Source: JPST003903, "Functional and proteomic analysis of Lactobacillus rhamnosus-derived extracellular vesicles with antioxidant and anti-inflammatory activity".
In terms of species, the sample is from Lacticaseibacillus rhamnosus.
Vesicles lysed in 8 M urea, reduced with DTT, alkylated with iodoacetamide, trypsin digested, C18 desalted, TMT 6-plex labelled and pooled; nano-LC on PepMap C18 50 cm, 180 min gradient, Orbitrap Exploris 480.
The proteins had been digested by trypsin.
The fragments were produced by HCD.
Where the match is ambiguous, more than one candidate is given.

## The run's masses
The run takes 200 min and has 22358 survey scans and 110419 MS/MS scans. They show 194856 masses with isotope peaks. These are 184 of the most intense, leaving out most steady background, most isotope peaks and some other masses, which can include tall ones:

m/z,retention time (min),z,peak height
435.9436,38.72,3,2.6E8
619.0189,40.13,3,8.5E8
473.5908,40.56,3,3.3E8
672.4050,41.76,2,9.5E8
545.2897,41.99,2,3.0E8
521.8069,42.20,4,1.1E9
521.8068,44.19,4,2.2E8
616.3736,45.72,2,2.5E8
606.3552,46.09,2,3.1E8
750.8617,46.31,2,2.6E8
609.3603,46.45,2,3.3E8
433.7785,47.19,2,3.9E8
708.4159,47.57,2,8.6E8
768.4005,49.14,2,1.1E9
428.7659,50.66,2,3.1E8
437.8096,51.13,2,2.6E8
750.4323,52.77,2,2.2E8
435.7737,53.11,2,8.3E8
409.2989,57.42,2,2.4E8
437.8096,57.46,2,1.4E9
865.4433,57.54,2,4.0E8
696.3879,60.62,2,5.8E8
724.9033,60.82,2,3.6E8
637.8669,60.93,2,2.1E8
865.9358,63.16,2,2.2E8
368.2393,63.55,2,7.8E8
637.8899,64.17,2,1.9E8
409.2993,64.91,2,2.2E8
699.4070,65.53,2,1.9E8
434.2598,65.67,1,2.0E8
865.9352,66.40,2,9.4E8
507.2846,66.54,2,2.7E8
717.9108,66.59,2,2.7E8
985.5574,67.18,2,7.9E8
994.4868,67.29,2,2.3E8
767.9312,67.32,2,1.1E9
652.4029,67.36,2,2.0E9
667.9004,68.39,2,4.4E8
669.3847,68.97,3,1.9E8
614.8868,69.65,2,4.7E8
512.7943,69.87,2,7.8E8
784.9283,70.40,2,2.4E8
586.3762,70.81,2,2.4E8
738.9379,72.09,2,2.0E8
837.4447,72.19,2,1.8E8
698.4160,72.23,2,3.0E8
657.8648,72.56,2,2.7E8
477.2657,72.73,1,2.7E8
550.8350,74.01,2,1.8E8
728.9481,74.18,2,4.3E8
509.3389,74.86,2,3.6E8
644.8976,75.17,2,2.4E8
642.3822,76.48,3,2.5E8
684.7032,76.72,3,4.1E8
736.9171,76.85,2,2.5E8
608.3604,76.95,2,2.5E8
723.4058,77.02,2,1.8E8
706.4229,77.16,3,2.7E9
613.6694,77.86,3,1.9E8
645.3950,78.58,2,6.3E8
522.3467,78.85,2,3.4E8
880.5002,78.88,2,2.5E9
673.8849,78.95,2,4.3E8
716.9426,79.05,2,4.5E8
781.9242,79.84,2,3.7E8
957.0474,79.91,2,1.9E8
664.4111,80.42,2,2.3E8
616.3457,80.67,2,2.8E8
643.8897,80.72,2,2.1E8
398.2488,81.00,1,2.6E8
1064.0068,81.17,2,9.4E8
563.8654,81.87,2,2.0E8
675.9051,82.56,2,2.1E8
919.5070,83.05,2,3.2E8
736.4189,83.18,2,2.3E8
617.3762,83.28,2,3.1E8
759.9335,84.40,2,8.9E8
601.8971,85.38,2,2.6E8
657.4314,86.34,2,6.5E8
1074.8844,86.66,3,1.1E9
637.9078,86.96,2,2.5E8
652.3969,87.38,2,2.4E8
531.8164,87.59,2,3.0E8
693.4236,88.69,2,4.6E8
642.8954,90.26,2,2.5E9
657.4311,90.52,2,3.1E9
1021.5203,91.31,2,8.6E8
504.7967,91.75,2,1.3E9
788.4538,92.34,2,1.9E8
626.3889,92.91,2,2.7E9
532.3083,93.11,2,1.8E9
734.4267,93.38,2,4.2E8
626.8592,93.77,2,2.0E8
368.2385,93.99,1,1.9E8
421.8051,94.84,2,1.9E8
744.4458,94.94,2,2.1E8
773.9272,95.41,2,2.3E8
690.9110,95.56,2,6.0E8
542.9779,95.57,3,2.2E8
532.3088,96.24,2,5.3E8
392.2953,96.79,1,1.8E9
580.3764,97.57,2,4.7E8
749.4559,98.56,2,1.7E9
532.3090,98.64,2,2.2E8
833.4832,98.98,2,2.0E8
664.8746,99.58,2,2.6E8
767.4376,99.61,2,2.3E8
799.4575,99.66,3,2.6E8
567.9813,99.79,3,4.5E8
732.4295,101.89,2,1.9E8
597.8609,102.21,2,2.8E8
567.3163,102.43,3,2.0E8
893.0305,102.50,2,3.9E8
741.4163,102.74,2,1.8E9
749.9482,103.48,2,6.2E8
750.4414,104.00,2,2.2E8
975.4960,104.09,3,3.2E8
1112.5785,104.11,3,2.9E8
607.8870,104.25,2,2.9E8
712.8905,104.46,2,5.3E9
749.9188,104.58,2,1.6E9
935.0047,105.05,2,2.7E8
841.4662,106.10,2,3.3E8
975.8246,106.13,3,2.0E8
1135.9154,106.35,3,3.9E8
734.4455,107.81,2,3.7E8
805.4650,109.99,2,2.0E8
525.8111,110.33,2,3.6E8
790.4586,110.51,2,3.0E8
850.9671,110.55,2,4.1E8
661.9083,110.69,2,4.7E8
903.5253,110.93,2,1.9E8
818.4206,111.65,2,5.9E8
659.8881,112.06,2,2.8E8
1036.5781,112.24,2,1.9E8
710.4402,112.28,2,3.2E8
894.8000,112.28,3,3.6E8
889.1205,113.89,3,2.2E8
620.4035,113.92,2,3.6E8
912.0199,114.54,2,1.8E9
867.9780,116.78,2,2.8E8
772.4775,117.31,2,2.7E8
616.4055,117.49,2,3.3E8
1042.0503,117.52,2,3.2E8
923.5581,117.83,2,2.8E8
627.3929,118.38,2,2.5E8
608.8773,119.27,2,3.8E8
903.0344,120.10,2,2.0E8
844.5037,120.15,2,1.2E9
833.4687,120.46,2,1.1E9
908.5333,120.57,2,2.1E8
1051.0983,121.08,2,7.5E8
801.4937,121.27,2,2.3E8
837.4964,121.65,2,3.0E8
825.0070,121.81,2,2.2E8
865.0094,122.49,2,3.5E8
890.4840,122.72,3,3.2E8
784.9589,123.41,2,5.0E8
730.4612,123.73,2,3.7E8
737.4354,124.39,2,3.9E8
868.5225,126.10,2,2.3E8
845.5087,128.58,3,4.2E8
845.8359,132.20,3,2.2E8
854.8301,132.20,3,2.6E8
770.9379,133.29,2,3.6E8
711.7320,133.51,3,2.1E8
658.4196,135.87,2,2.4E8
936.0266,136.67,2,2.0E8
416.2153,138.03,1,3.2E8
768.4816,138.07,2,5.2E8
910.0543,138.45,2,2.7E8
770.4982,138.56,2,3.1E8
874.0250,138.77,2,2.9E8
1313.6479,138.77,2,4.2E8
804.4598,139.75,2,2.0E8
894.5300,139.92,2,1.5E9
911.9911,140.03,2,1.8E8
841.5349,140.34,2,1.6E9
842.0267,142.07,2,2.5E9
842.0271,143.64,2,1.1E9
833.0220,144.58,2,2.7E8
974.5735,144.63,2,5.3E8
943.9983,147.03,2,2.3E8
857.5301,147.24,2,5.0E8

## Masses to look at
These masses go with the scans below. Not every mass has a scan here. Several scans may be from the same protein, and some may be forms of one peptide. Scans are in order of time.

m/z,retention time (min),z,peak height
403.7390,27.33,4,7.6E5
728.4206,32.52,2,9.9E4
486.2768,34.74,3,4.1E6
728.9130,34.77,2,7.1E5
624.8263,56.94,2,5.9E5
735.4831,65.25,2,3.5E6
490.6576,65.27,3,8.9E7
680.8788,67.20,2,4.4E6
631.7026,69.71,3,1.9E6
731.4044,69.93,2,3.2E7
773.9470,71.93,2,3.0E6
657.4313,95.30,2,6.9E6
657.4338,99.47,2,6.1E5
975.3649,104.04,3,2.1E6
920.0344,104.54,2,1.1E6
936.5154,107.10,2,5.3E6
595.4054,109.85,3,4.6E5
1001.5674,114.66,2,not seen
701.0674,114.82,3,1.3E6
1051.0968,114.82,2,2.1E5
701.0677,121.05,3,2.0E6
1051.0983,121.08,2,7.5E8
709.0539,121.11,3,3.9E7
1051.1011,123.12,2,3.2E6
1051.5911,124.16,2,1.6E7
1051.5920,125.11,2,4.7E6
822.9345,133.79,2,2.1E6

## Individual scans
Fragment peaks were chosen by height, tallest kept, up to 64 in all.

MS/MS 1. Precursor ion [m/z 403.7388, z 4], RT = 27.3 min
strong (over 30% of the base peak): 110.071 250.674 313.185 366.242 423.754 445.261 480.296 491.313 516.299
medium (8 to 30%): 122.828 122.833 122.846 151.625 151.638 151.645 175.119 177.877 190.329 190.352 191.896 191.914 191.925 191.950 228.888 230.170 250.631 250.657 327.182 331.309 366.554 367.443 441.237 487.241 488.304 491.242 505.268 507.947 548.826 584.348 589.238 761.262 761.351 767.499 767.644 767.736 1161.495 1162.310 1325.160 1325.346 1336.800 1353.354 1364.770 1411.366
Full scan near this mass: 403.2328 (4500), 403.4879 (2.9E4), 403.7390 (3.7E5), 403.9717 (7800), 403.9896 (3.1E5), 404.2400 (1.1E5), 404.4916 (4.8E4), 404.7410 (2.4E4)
Identified fragments: 110.07 = imm. H, 175.12 = y1, 230.17 = cleaved tag, 327.18 = b4(2+), 366.24 = y5(2+), 423.75 = y6(2+), 441.24 = b6(2+), 445.26 = b2, 480.30 = y7(2+), 488.30 = a3, 505.27 = b8(2+), 516.30 = b3, 548.83 = y8(2+), 584.35 = y9(2+)
Candidate sequences:
#1 [TMT6plex]-SQAHLDAGAK[TMT6plex]R (99%)

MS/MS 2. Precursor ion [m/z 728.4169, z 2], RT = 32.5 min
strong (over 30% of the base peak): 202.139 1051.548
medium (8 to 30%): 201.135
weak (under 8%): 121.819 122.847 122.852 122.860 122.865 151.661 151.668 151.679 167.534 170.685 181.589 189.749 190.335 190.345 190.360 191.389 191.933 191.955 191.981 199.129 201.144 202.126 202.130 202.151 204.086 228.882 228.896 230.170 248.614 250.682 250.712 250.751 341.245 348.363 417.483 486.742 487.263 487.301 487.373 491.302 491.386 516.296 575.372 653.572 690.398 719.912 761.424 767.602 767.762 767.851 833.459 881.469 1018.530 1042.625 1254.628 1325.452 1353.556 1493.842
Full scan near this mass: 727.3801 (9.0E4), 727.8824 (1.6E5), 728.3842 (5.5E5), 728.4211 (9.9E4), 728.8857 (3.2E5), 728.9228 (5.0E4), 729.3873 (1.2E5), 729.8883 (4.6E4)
Identified fragments: 230.17 = cleaved tag, 487.30 = y3-NH3, 516.30 = b3, 575.37 = y4, 690.40 = y5, 719.91 = precursor-NH3(2+), 881.47 = b6
Candidate sequences:
#1 [TMT6plex]-SQAHLDAGAK[TMT6plex] (90%)

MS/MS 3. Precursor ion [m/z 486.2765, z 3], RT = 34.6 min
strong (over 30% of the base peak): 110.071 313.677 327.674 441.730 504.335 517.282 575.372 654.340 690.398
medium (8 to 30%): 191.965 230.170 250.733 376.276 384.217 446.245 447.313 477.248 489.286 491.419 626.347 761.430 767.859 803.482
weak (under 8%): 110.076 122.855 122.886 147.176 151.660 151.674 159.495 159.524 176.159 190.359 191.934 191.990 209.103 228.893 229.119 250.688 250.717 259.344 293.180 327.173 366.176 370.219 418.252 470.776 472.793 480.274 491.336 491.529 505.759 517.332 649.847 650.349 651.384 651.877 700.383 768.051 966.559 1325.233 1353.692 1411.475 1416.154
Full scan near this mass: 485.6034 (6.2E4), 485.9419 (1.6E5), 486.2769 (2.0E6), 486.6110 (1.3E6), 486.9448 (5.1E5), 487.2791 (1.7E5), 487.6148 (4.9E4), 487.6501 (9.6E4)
Compared with scan 2, the neutral mass is about 0.99 Da heavier. The peaks in common include scan 2's y4 and y5. Moved by the same mass: scan 2's b3 to 517.28.
Identified fragments: 110.07 = imm. H, 209.10 = AH internal, 229.12 = LD internal, 230.17 = cleaved tag, 327.67 = b4(2+), 366.18 = HLD internal, 376.28 = y1, 384.22 = b5(2+), 418.25 = a2, 441.73 = b6(2+), 446.25 = b2, 447.31 = y2, 470.78 = y7(2+), 477.25 = b7(2+), 480.27 = precursor-H2O(3+), 489.29 = a3, 504.34 = y3, 505.76 = b8(2+), 517.28 = b3, 575.37 = y4, 626.35 = a4, 654.34 = b4, 690.40 = y5, 803.48 = y6
Candidate sequences:
#1 [TMT6plex]-SQ[Deamidated]AHLDAGAK[TMT6plex] (98%)

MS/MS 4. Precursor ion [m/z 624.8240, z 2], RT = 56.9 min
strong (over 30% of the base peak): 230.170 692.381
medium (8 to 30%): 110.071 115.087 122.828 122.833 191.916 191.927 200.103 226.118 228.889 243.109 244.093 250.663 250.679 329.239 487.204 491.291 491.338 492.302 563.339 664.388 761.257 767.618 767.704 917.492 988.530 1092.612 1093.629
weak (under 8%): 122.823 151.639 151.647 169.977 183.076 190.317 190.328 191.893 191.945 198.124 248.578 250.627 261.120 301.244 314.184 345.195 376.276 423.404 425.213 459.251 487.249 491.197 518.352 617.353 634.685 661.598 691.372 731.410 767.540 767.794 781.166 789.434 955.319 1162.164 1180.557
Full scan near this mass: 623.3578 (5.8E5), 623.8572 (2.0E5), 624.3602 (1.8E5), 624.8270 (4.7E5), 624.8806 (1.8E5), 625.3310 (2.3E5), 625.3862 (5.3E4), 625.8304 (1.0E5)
Identified fragments: 230.17 = cleaved tag, 243.11 = y2-H2O, 244.09 = y2-NH3, 261.12 = y2, 301.24 = a1, 329.24 = b1, 425.21 = PQAQ internal, 492.30 = b2, 563.34 = b3, 664.39 = a4, 692.38 = b4, 789.43 = b5, 917.49 = b6, 988.53 = b7
Candidate sequences:
#1 [TMT6plex]-VYAEPQAQN (99%)

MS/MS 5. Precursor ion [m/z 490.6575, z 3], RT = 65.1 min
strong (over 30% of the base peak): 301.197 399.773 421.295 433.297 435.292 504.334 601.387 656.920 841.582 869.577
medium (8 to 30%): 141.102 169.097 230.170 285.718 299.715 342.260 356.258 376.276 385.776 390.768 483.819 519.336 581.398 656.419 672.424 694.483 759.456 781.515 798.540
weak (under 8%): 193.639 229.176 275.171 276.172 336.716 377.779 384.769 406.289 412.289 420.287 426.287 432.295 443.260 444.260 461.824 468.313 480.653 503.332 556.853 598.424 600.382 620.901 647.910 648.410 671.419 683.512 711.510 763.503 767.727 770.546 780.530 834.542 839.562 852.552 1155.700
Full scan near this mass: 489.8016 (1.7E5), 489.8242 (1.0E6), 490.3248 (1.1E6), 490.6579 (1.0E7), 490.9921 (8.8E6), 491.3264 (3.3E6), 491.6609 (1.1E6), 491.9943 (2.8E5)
Identified fragments: 141.10 = AP-CO internal, 169.10 = AP internal, 193.64 = b1(2+), 230.17 = cleaved tag, 299.72 = b3(2+), 301.20 = y4(2+), 336.72 = y5(2+), 356.26 = b4(2+), 376.28 = y1, 390.77 = b5-H2O(2+), 399.77 = b5(2+), 426.29 = b6-H2O(2+), 433.30 = y2, 435.29 = b6(2+), 468.31 = b2-NH3, 483.82 = b7(2+), 504.33 = y3, 519.34 = b8(2+), 581.40 = b3-NH3, 598.42 = b3, 601.39 = y4, 672.42 = y5, 683.51 = a4, 694.48 = b4-NH3, 711.51 = b4, 759.46 = y6, 770.55 = a5, 780.53 = b5-H2O, 781.52 = b5-NH3, 798.54 = b5, 841.58 = a6, 852.55 = b6-NH3, 869.58 = b6
Candidate sequences:
#1 [TMT6plex]-RVLISAPAGK[TMT6plex] (99%)

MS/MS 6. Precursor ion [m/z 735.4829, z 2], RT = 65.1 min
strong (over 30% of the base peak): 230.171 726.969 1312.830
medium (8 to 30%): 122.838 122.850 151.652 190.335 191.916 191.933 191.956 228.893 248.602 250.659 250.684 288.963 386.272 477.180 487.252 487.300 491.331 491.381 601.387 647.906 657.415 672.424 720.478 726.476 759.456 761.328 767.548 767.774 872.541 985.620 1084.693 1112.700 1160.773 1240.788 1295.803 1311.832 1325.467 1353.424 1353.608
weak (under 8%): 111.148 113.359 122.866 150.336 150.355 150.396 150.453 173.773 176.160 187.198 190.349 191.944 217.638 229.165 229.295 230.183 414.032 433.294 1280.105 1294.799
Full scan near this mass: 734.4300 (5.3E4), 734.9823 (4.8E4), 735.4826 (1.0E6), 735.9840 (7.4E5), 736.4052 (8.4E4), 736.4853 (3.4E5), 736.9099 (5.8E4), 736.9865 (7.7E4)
The same neutral mass as scan 5, in a different charge state and at about the same time. Shared peaks include that scan's y2, y4, y5 and y6.
Identified fragments: 230.17 = cleaved tag, 386.27 = b1, 433.29 = y2, 601.39 = y4, 672.42 = y5, 726.48 = precursor-H2O(2+), 726.97 = precursor-NH3(2+), 759.46 = y6, 872.54 = y7, 985.62 = y8, 1084.69 = y9
Candidate sequences:
#1 [TMT6plex]-RVLISAPAGK[TMT6plex] (99%)

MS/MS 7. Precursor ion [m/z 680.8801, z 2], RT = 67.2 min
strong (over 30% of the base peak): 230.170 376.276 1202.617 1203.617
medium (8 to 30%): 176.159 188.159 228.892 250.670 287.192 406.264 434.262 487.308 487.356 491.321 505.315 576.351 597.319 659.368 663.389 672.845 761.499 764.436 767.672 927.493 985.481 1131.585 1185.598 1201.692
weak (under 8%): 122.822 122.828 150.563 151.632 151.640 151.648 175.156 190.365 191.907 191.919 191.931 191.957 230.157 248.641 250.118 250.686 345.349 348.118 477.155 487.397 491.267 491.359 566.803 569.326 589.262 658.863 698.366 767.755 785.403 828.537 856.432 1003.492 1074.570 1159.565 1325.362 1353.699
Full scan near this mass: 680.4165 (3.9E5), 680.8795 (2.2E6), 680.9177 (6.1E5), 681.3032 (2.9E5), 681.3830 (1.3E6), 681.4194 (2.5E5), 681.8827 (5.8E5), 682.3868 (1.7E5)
Identified fragments: 230.17 = cleaved tag, 287.19 = b1, 376.28 = y1, 406.26 = a2, 434.26 = b2, 487.31 = y2-H2O, 505.32 = y2, 569.33 = a3, 576.35 = y3, 597.32 = b3, 663.39 = y4, 698.37 = b4, 764.44 = y5, 785.40 = b5, 856.43 = b6, 927.49 = y6, 985.48 = b7, 1074.57 = y7
Candidate sequences:
#1 [TMT6plex]-GFYTSAEK[TMT6plex] (99%)

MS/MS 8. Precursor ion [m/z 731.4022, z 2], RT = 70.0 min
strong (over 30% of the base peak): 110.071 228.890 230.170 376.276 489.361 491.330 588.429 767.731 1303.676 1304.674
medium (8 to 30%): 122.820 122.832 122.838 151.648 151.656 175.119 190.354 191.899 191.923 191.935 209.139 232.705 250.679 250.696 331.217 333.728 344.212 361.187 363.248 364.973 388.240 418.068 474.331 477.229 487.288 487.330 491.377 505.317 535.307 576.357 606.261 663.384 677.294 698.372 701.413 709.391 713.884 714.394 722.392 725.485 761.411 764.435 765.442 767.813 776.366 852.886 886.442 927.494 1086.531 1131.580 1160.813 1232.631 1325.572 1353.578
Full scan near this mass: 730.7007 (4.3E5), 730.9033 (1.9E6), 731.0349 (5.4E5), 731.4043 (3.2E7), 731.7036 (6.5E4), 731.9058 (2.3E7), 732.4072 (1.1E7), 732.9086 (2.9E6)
Compared with scan 7, the neutral mass is about 101.04 Da heavier. Recurring here: that scan's y1, y2, y3, y4, y5 and y6. Shifted by that mass: that scan's b1 to 388.24 (b2 here), b2 to 535.31 (b3 here), b3 to 698.37 (b4 here), b5 to 886.44 (b6 here), b7 to 1086.53 (b8 here).
Identified fragments: 230.17 = cleaved tag, 331.22 = b1, 376.28 = y1, 388.24 = b2, 505.32 = y2, 535.31 = b3, 576.36 = y3, 663.38 = y4, 698.37 = b4, 722.39 = precursor-H2O(2+), 764.44 = y5, 886.44 = b6, 927.49 = y6, 1086.53 = b8, 1131.58 = y8
Candidate sequences:
#1 [TMT6plex]-TGFYTSAEK[TMT6plex] (99%)

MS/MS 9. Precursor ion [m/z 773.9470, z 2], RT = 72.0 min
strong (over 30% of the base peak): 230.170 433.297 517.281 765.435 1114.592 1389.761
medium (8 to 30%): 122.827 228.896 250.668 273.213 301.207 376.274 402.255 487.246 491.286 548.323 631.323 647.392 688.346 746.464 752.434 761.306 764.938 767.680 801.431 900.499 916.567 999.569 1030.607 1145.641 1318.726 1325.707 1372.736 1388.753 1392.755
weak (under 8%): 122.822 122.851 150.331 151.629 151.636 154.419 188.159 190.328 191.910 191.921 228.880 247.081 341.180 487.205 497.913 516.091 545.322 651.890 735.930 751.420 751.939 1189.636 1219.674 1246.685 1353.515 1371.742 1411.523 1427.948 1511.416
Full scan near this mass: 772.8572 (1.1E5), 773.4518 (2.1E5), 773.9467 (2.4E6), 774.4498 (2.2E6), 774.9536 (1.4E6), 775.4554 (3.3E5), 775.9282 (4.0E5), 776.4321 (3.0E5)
Identified fragments: 230.17 = cleaved tag, 273.21 = a1, 301.21 = b1, 376.27 = y1, 402.26 = b2, 433.30 = y2, 517.28 = b3, 548.32 = y3, 631.32 = b4, 647.39 = y4, 688.35 = b5, 746.46 = y5, 764.94 = precursor-H2O(2+), 765.44 = precursor-NH3(2+), 801.43 = b6, 900.50 = b7, 916.57 = y7, 999.57 = b8, 1030.61 = y8, 1114.59 = b9, 1145.64 = y9, 1246.69 = y10
Candidate sequences:
#1 [TMT6plex]-ATDNGIVVDGK[TMT6plex] (99%)

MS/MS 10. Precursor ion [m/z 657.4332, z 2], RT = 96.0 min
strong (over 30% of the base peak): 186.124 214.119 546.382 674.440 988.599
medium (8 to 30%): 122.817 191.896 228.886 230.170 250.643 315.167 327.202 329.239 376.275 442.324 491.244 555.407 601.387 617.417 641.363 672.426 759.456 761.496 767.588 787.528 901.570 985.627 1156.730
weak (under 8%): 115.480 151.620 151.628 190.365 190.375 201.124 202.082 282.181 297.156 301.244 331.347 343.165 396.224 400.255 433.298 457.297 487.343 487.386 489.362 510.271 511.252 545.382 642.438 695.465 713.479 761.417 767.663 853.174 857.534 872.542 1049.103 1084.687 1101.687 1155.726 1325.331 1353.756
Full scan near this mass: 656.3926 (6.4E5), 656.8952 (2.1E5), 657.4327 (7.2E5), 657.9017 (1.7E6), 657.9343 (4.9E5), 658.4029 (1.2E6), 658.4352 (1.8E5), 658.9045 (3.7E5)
Compared with scan 5, this peptide measures about 156.10 Da lighter. The peaks in common include that scan's y1, y2, y4, y5 and y6. Shifted by that mass: that scan's b3 to 442.32 (b2 here), b4 to 555.41 (b3 here), b5 to 642.44 (b4 here), b6 to 713.48 (b5 here).
Identified fragments: 230.17 = cleaved tag, 297.16 = APAG internal, 301.24 = a1, 329.24 = b1, 376.28 = y1, 433.30 = y2, 442.32 = b2, 555.41 = b3, 601.39 = y4, 642.44 = b4, 672.43 = y5, 695.47 = b5-H2O, 713.48 = b5, 759.46 = y6, 872.54 = y7, 985.63 = y8
Candidate sequences:
#1 [TMT6plex]-VLISAPAGK[TMT6plex] (99%)

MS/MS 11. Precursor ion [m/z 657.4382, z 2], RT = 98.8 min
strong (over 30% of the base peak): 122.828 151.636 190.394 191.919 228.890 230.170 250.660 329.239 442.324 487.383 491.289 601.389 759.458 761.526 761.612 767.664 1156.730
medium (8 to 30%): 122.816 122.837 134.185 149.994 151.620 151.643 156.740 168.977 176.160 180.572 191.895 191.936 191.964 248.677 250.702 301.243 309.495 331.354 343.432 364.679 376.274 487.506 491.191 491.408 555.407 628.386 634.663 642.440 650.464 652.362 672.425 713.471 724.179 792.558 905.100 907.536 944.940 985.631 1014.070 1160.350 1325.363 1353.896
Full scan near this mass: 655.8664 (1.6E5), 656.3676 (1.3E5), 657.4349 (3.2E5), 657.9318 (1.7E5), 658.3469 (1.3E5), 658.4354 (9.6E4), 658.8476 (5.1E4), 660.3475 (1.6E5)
Same precursor as scan 10, but 3 min later. The peaks in common include scan 10's b3, b4, b5, y1, y4, y5, y6 and y8.
Identified fragments: 230.17 = cleaved tag, 301.24 = a1, 329.24 = b1, 376.27 = y1, 442.32 = b2, 555.41 = b3, 601.39 = y4, 642.44 = b4, 672.43 = y5, 713.47 = b5, 759.46 = y6, 985.63 = y8
Candidate sequences:
#1 [TMT6plex]-VLISAPAGK[TMT6plex] (90%)

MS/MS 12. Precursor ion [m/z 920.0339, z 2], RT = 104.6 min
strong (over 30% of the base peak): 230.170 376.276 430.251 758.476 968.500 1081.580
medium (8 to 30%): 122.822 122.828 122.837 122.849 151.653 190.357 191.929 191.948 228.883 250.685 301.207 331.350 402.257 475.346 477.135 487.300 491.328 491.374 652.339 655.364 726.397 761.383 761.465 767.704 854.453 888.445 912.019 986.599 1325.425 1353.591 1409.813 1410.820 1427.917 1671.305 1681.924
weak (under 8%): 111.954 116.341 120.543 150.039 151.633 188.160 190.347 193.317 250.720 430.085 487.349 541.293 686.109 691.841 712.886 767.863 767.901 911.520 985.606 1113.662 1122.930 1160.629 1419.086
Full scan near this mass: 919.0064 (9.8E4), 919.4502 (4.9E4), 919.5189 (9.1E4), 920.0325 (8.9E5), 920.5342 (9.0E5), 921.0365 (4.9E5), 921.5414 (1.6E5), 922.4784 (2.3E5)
Identified fragments: 230.17 = cleaved tag, 301.21 = b1, 376.28 = y1, 402.26 = a2, 430.25 = b2, 475.35 = y2, 652.34 = PQAQNI internal, 655.36 = b4, 726.40 = b5, 758.48 = y4, 854.45 = b6, 911.52 = precursor-NH3(2+), 912.02 = precursor-NH3(2+) 13C, 968.50 = b7, 985.61 = y6, 1081.58 = b8, 1113.66 = y7, 1160.63 = b9-H2O, 1409.81 = y10, 1410.82 = y10 13C
Candidate sequences:
#1 [TMT6plex]-AEPQAQNIPWVK[TMT6plex] (99%)

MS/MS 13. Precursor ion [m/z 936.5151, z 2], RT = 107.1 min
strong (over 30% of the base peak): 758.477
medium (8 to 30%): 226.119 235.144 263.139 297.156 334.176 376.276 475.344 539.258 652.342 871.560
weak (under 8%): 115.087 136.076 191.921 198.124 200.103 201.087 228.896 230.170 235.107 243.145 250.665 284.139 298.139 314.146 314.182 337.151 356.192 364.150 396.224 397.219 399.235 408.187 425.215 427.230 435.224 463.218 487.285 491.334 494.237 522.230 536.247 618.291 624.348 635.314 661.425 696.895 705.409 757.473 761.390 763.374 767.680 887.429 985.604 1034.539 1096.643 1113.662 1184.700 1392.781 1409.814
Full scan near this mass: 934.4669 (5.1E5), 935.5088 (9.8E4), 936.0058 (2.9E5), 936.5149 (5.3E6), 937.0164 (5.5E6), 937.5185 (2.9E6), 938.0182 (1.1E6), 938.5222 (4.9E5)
Against scan 12, this peptide measures about 32.96 Da heavier. Recurring here: that scan's y1, y2, y4, y6, y7 and y10. Shifted by that mass: that scan's b1 to 334.18 (b3 here), b2 to 463.22 (b4 here), b6 to 887.43 (b8 here).
Identified fragments: 136.08 = imm. Y, 198.12 = PQ-CO internal, 200.10 = QA internal, 201.09 = AE internal, 226.12 = PQ internal, 230.17 = cleaved tag, 235.11 = YA internal, 235.14 = a2, 263.14 = b2, 284.14 = PW internal, 297.16 = PQA internal, 298.14 = AEP internal, 314.15 = AQN internal, 334.18 = b3, 356.19 = QNI internal, 364.15 = YAE internal, 376.28 = y1, 425.22 = PQAQ internal, 427.23 = AQNI internal, 435.22 = a4, 463.22 = b4, 475.34 = y2, 539.26 = PQAQN internal, 652.34 = PQAQNI internal, 661.43 = y3, 696.90 = y10-NH3(2+), 705.41 = y10(2+), 758.48 = y4, 871.56 = y5, 887.43 = b8, 985.60 = y6, 1096.64 = y7-NH3, 1113.66 = y7, 1184.70 = y8, 1392.78 = y10-NH3, 1409.81 = y10
Candidate sequences:
#1 VYAEPQAQNIPWVK[TMT6plex] (99%)

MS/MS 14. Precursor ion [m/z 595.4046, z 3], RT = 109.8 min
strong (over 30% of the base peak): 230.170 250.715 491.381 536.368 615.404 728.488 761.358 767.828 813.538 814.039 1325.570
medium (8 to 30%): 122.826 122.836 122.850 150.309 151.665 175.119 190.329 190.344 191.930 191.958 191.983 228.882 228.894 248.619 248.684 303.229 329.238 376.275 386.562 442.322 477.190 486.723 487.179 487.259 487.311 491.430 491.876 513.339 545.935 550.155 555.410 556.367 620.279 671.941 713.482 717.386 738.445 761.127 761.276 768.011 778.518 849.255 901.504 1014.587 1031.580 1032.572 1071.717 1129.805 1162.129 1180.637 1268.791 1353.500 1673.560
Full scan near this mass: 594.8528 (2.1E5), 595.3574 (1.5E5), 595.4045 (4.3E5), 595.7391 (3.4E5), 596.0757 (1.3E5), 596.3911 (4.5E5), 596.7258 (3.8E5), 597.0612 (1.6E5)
Against scan 11, the neutral mass is about 470.33 Da heavier. Shared peaks include scan 11's b1, b2, b3, b5 and y1. Shifted by that mass: that scan's y4 to 1071.72 (y6 here).
Identified fragments: 230.17 = cleaved tag, 329.24 = b1, 376.28 = y1, 442.32 = b2, 536.37 = y6(2+), 555.41 = b3, 615.40 = y8(2+), 671.94 = y9(2+), 713.48 = b5, 728.49 = y10(2+), 1071.72 = y6
Candidate sequences:
#1 [TMT6plex]-VLISAPAGK[TMT6plex]IK[TMT6plex] (98%)

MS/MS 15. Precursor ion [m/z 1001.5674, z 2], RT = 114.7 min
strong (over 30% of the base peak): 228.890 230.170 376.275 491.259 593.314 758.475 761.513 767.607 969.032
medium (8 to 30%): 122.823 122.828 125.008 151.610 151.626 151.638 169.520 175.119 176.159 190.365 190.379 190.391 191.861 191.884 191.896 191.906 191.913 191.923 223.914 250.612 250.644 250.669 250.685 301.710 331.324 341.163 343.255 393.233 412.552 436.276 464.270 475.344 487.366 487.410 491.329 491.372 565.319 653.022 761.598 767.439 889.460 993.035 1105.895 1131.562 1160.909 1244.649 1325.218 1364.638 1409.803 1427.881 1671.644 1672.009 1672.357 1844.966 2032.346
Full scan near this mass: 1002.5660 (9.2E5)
Relative to scan 13, this peptide measures about 130.10 Da heavier. The peaks in common include scan 13's y1, y2, y4 and y10. Shifted by that mass: scan 13's b2 to 393.23 (b1 here), b3 to 464.27 (b2 here), b4 to 593.31 (b3 here).
Identified fragments: 230.17 = cleaved tag, 376.28 = y1, 393.23 = b1, 436.28 = a2, 464.27 = b2, 475.34 = y2, 565.32 = a3, 593.31 = b3, 758.48 = y4, 889.46 = b6, 1131.56 = b8, 1244.65 = b9, 1409.80 = y10
Candidate sequences:
#1 [TMT6plex]-YAEPQAQNIPWVK[TMT6plex] (99%)

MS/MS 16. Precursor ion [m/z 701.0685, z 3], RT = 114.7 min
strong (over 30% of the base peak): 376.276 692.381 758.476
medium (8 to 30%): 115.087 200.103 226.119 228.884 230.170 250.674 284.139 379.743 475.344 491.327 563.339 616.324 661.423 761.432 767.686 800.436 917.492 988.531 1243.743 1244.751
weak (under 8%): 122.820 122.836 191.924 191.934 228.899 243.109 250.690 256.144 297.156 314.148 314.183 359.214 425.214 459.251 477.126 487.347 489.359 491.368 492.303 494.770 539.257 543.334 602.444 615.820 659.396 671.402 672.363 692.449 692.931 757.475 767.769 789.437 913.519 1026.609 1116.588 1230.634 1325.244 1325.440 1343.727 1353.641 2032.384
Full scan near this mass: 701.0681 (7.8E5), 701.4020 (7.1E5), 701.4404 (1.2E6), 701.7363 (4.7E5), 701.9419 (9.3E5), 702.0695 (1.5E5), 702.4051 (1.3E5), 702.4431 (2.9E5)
Relative to scan 13, this peptide measures about 229.17 Da heavier. Recurring here: that scan's y1, y2, y3 and y4. Shifted by that mass: scan 13's b2 to 492.30, b3 to 563.34, b4 to 692.38, b8 to 1116.59.
Identified fragments: 200.10 = QA internal, 226.12 = PQ internal, 230.17 = cleaved tag, 243.11 = QN internal, 256.14 = PW-CO internal, 284.14 = PW internal, 297.16 = PQA internal, 314.15 = AQN internal, 376.28 = y1, 379.74 = y4(2+), 425.21 = PQAQ internal, 475.34 = y2, 492.30 = b2, 539.26 = PQAQN internal, 563.34 = b3, 661.42 = y3, 692.38 = b4, 758.48 = y4, 789.44 = b5, 917.49 = b6, 988.53 = b7, 1116.59 = b8, 1230.63 = b9, 1343.73 = b10
Candidate sequences:
#1 [TMT6plex]-VYAEPQAQNIPWVK[TMT6plex] (99%)
Apparently also in the isolation window: [TMT6plex]-EALQELIK[TMT6plex] (2+), giving 489.36 = y2, 543.33 = b3, 602.44 = y3, 800.44 = b5, 913.52 = b6, 1026.61 = b7

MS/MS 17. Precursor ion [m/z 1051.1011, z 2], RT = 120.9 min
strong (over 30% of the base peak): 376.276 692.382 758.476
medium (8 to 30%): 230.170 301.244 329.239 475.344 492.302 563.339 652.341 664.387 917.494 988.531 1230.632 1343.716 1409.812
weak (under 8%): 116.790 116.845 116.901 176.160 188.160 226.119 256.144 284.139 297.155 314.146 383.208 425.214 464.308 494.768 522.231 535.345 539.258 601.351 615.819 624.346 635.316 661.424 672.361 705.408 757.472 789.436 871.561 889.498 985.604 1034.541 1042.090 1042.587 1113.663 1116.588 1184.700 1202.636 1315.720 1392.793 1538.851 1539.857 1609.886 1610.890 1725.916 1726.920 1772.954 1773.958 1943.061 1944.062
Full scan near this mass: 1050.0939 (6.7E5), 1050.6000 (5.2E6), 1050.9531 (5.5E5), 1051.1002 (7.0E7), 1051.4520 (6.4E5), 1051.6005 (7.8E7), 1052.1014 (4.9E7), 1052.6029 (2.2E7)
The same neutral mass as scan 16, at another charge, but 6 min later. Recurring here: that scan's b7, b8, b9, b10, y1, y2, y3 and y4.
Identified fragments: 226.12 = PQ internal, 230.17 = cleaved tag, 256.14 = PW-CO internal, 284.14 = PW internal, 297.16 = PQA internal, 301.24 = a1, 314.15 = AQN internal, 329.24 = b1, 376.28 = y1, 383.21 = PWV internal, 425.21 = PQAQ internal, 464.31 = a2, 475.34 = y2, 492.30 = b2, 535.35 = a3, 539.26 = PQAQN internal, 563.34 = b3, 652.34 = PQAQNI internal, 661.42 = y3, 664.39 = a4, 692.38 = b4, 705.41 = y10(2+), 758.48 = y4, 789.44 = b5, 871.56 = y5, 889.50 = a6, 917.49 = b6, 985.60 = y6, 988.53 = b7, 1042.09 = precursor-H2O(2+), 1042.59 = precursor-NH3(2+), 1113.66 = y7, 1116.59 = b8, 1184.70 = y8, 1202.64 = a9, 1230.63 = b9, 1315.72 = a10, 1343.72 = b10, 1392.79 = y10-NH3, 1409.81 = y10, 1538.85 = y11, 1539.86 = y11 13C, 1609.89 = y12, 1610.89 = y12 13C, 1725.92 = b13, 1726.92 = b13 13C, 1772.95 = y13, 1773.96 = y13 13C
Candidate sequences:
#1 [TMT6plex]-VYAEPQAQNIPWVK[TMT6plex] (99%)

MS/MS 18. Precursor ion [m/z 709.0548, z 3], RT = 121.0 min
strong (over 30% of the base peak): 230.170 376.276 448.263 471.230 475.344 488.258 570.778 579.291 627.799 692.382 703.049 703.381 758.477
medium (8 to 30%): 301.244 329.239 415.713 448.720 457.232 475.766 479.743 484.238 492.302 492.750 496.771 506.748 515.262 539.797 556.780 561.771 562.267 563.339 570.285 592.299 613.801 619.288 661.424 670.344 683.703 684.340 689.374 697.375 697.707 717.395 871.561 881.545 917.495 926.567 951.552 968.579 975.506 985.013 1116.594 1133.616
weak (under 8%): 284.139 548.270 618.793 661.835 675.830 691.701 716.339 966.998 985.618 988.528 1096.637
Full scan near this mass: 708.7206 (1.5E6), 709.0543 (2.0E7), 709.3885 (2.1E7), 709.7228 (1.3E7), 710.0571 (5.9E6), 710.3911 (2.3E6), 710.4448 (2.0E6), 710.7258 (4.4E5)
Identified fragments: -
Candidate sequences: unassigned

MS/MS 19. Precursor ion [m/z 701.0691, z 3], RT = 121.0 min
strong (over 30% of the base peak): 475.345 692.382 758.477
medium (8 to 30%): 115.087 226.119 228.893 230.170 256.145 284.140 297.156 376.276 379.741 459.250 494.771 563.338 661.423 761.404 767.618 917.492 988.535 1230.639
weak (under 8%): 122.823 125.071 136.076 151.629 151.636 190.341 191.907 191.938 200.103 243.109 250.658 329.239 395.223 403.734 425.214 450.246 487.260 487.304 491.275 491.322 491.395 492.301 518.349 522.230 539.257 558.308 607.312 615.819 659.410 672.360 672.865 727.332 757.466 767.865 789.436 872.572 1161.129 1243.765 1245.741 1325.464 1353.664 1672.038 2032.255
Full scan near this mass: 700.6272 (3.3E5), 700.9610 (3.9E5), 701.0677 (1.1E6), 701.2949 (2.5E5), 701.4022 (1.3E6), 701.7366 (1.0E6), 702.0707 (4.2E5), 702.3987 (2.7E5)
Same precursor as scan 16, but 6 min later. Shared peaks include scan 16's b6, b7, b9, y1, y2, y3, y4 and y4(2+).
Identified fragments: 136.08 = imm. Y, 200.10 = QA internal, 226.12 = PQ internal, 230.17 = cleaved tag, 243.11 = QN internal, 256.15 = PW-CO internal, 284.14 = PW internal, 297.16 = PQA internal, 329.24 = b1, 376.28 = y1, 379.74 = y4(2+), 425.21 = PQAQ internal, 475.35 = y2, 492.30 = b2, 539.26 = PQAQN internal, 563.34 = b3, 661.42 = y3, 692.38 = b4, 758.48 = y4, 789.44 = b5, 917.49 = b6, 988.54 = b7, 1230.64 = b9
Candidate sequences:
#1 [TMT6plex]-VYAEPQAQNIPWVK[TMT6plex] (99%)

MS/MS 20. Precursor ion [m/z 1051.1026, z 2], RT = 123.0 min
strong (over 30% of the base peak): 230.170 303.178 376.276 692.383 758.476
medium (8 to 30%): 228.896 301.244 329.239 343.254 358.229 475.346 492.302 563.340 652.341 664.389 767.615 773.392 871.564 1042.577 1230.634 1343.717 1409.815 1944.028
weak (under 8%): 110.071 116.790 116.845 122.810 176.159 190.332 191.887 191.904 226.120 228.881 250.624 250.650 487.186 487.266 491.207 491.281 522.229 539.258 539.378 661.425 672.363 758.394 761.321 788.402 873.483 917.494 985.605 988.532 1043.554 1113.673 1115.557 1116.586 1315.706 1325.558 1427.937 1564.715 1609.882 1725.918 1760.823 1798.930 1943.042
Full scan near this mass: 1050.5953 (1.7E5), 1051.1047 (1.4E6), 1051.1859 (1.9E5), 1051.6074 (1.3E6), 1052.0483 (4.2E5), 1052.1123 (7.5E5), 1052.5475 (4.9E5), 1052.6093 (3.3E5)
Same precursor as scan 17, but 2 min later. The peaks in common include that scan's y2, y3, y4, y5, y6, y7, y10 and y12.
Identified fragments: 226.12 = PQ internal, 230.17 = cleaved tag, 301.24 = a1, 329.24 = b1, 376.28 = y1, 475.35 = y2, 492.30 = b2, 539.26 = PQAQN internal, 563.34 = b3, 652.34 = PQAQNI internal, 661.43 = y3, 664.39 = a4, 692.38 = b4, 758.48 = y4, 871.56 = y5, 917.49 = b6, 985.61 = y6, 988.53 = b7, 1042.58 = precursor-NH3(2+), 1113.67 = y7, 1116.59 = b8, 1230.63 = b9, 1343.72 = b10, 1409.82 = y10, 1609.88 = y12, 1725.92 = b13
Candidate sequences:
#1 [TMT6plex]-VYAEPQAQNIPWVK[TMT6plex] (99%)

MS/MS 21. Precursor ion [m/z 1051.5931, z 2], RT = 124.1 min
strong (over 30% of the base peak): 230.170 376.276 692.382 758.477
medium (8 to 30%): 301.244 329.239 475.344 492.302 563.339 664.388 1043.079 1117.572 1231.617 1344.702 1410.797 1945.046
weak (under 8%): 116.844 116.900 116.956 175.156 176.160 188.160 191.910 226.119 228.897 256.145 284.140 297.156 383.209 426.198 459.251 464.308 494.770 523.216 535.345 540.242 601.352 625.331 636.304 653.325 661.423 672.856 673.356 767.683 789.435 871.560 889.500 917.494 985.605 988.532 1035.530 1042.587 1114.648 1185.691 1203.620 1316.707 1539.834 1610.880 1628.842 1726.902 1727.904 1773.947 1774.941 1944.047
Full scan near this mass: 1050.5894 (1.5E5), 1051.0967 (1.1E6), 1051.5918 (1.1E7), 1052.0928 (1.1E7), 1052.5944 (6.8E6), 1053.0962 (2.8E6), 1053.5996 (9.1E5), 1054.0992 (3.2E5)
Compared with scan 20, the neutral mass is about 0.98 Da heavier. Shared peaks include that scan's b6, b7, y1, y2, y3, y4, y5 and y6. Moved by the same mass: that scan's b8 to 1117.57, b9 to 1231.62, b10 to 1344.70, b13 to 1726.90, y7 to 1114.65.
Identified fragments: 226.12 = PQ internal, 230.17 = cleaved tag, 256.15 = PW-CO internal, 284.14 = PW internal, 297.16 = PQA internal, 301.24 = a1, 329.24 = b1, 376.28 = y1, 383.21 = PWV internal, 426.20 = AEPQ internal, 464.31 = a2, 475.34 = y2, 492.30 = b2, 535.35 = a3, 540.24 = PQAQ[Deamidated]N internal, 563.34 = b3, 653.33 = PQAQ[Deamidated]NI internal, 661.42 = y3, 664.39 = a4, 692.38 = b4, 758.48 = y4, 789.44 = b5, 871.56 = y5, 889.50 = a6, 917.49 = b6, 985.61 = y6, 988.53 = b7, 1042.59 = precursor-H2O(2+), 1043.08 = precursor-NH3(2+), 1114.65 = y7, 1117.57 = b8, 1185.69 = y8, 1203.62 = a9, 1231.62 = b9, 1316.71 = a10, 1344.70 = b10, 1410.80 = y10, 1539.83 = y11, 1610.88 = y12, 1726.90 = b13, 1727.90 = b13 13C, 1773.95 = y13, 1774.94 = y13 13C
Candidate sequences:
#1 [TMT6plex]-VYAEPQAQ[Deamidated]NIPWVK[TMT6plex] (99%)

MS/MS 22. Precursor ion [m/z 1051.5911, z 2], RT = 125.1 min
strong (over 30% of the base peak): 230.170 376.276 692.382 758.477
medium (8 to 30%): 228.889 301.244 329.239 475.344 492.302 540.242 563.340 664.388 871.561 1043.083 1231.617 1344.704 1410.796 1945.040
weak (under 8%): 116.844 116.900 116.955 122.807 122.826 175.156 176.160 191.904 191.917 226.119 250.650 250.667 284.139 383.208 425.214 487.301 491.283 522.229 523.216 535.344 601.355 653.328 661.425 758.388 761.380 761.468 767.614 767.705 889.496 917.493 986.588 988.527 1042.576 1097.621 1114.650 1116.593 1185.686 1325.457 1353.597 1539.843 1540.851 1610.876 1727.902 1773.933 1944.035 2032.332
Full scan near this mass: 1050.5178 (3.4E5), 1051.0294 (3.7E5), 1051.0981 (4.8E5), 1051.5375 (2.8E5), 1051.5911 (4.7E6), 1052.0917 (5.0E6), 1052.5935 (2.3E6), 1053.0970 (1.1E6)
Same precursor as scan 21. A modification may sit on another residue here, which would move the fragments between the two sites. The peaks in common include scan 21's y4, y5, y7, y8, y10, y11, y12 and y13.
Identified fragments: 226.12 = PQ internal, 230.17 = cleaved tag, 284.14 = PW internal, 301.24 = a1, 329.24 = b1, 376.28 = y1, 383.21 = PWV internal, 425.21 = PQAQ internal, 475.34 = y2, 492.30 = b2, 535.34 = a3, 540.24 = PQAQN[Deamidated] internal, 563.34 = b3, 653.33 = PQAQN[Deamidated]I internal, 661.43 = y3, 664.39 = a4, 692.38 = b4, 758.48 = y4, 871.56 = y5, 889.50 = a6, 917.49 = b6, 986.59 = y6, 988.53 = b7, 1042.58 = precursor-H2O(2+), 1043.08 = precursor-NH3(2+), 1097.62 = y7-NH3, 1114.65 = y7, 1116.59 = b8, 1185.69 = y8, 1231.62 = b9, 1344.70 = b10, 1410.80 = y10, 1539.84 = y11, 1540.85 = y11 13C, 1610.88 = y12, 1773.93 = y13
Candidate sequences:
#1 [TMT6plex]-VYAEPQAQN[Deamidated]IPWVK[TMT6plex] (99%)

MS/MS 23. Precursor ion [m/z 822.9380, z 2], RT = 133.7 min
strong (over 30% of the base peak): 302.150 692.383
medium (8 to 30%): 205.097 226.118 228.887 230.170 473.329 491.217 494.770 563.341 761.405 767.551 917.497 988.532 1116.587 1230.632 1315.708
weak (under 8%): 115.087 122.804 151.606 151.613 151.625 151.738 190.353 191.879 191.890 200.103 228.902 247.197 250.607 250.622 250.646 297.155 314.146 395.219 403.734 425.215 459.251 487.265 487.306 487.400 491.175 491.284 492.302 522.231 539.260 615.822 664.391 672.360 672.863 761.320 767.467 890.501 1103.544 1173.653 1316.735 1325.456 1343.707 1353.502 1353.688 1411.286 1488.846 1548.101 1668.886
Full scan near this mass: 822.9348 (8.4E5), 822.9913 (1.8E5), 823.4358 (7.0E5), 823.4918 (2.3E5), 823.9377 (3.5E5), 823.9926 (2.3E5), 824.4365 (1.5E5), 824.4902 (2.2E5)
Compared with scan 4, this peptide measures about 396.23 Da heavier. Shared peaks include that scan's b2, b3, b4, b6 and b7.
Identified fragments: 200.10 = QA internal, 205.10 = y1, 226.12 = PQ internal, 230.17 = cleaved tag, 297.16 = PQA internal, 302.15 = y2, 314.15 = AQN internal, 425.22 = PQAQ internal, 492.30 = b2, 539.26 = PQAQN internal, 563.34 = b3, 664.39 = a4, 692.38 = b4, 917.50 = b6, 988.53 = b7, 1116.59 = b8, 1230.63 = b9, 1343.71 = b10
Candidate sequences:
#1 [TMT6plex]-VYAEPQAQNIPW (99%)

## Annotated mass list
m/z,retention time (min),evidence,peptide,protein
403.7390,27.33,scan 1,[TMT6plex]-SQAHLDAGAK[TMT6plex]R,gap
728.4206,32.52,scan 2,[TMT6plex]-SQAHLDAGAK[TMT6plex],gap
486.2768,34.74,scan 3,[TMT6plex]-SQ[Deamidated]AHLDAGAK[TMT6plex],gap
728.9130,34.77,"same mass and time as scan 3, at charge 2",[TMT6plex]-SQ[Deamidated]AHLDAGAK[TMT6plex],gap
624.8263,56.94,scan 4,[TMT6plex]-VYAEPQAQN,gap
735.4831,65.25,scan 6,[TMT6plex]-RVLISAPAGK[TMT6plex],gap
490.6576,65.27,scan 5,[TMT6plex]-RVLISAPAGK[TMT6plex],gap
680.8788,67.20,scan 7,[TMT6plex]-GFYTSAEK[TMT6plex],gap
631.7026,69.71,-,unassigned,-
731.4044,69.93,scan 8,[TMT6plex]-TGFYTSAEK[TMT6plex],gap
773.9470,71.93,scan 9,[TMT6plex]-ATDNGIVVDGK[TMT6plex],gap
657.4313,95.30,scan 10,[TMT6plex]-VLISAPAGK[TMT6plex],gap
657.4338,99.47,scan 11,[TMT6plex]-VLISAPAGK[TMT6plex],gap
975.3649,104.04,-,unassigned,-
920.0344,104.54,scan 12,[TMT6plex]-AEPQAQNIPWVK[TMT6plex],gap
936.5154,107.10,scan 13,VYAEPQAQNIPWVK[TMT6plex],gap
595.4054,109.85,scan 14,[TMT6plex]-VLISAPAGK[TMT6plex]IK[TMT6plex],gap
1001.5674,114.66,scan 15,[TMT6plex]-YAEPQAQNIPWVK[TMT6plex],gap
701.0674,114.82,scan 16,[TMT6plex]-VYAEPQAQNIPWVK[TMT6plex],gap
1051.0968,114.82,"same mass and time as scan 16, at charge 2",[TMT6plex]-VYAEPQAQNIPWVK[TMT6plex],gap
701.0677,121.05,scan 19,[TMT6plex]-VYAEPQAQNIPWVK[TMT6plex],gap
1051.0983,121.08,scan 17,[TMT6plex]-VYAEPQAQNIPWVK[TMT6plex],gap
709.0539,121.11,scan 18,unassigned,-
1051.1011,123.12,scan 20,[TMT6plex]-VYAEPQAQNIPWVK[TMT6plex],gap
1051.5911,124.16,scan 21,[TMT6plex]-VYAEPQAQ[Deamidated]NIPWVK[TMT6plex],gap
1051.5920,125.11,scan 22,[TMT6plex]-VYAEPQAQN[Deamidated]IPWVK[TMT6plex],gap
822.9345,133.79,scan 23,[TMT6plex]-VYAEPQAQNIPW,gap

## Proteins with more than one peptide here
- Scans 1, 2, 3, 4, 5, 6, 7, 8, 9, 10, 11, 12, 13, 14, 15, 16, 17, 19, 20, 21, 22 and 23: 13 peptides of Glyceraldehyde-3-phosphate dehydrogenase (gap, A0A0E3CRJ7). These scans cover residues 64-74, 78-91 and 102-132 of its 340 residues.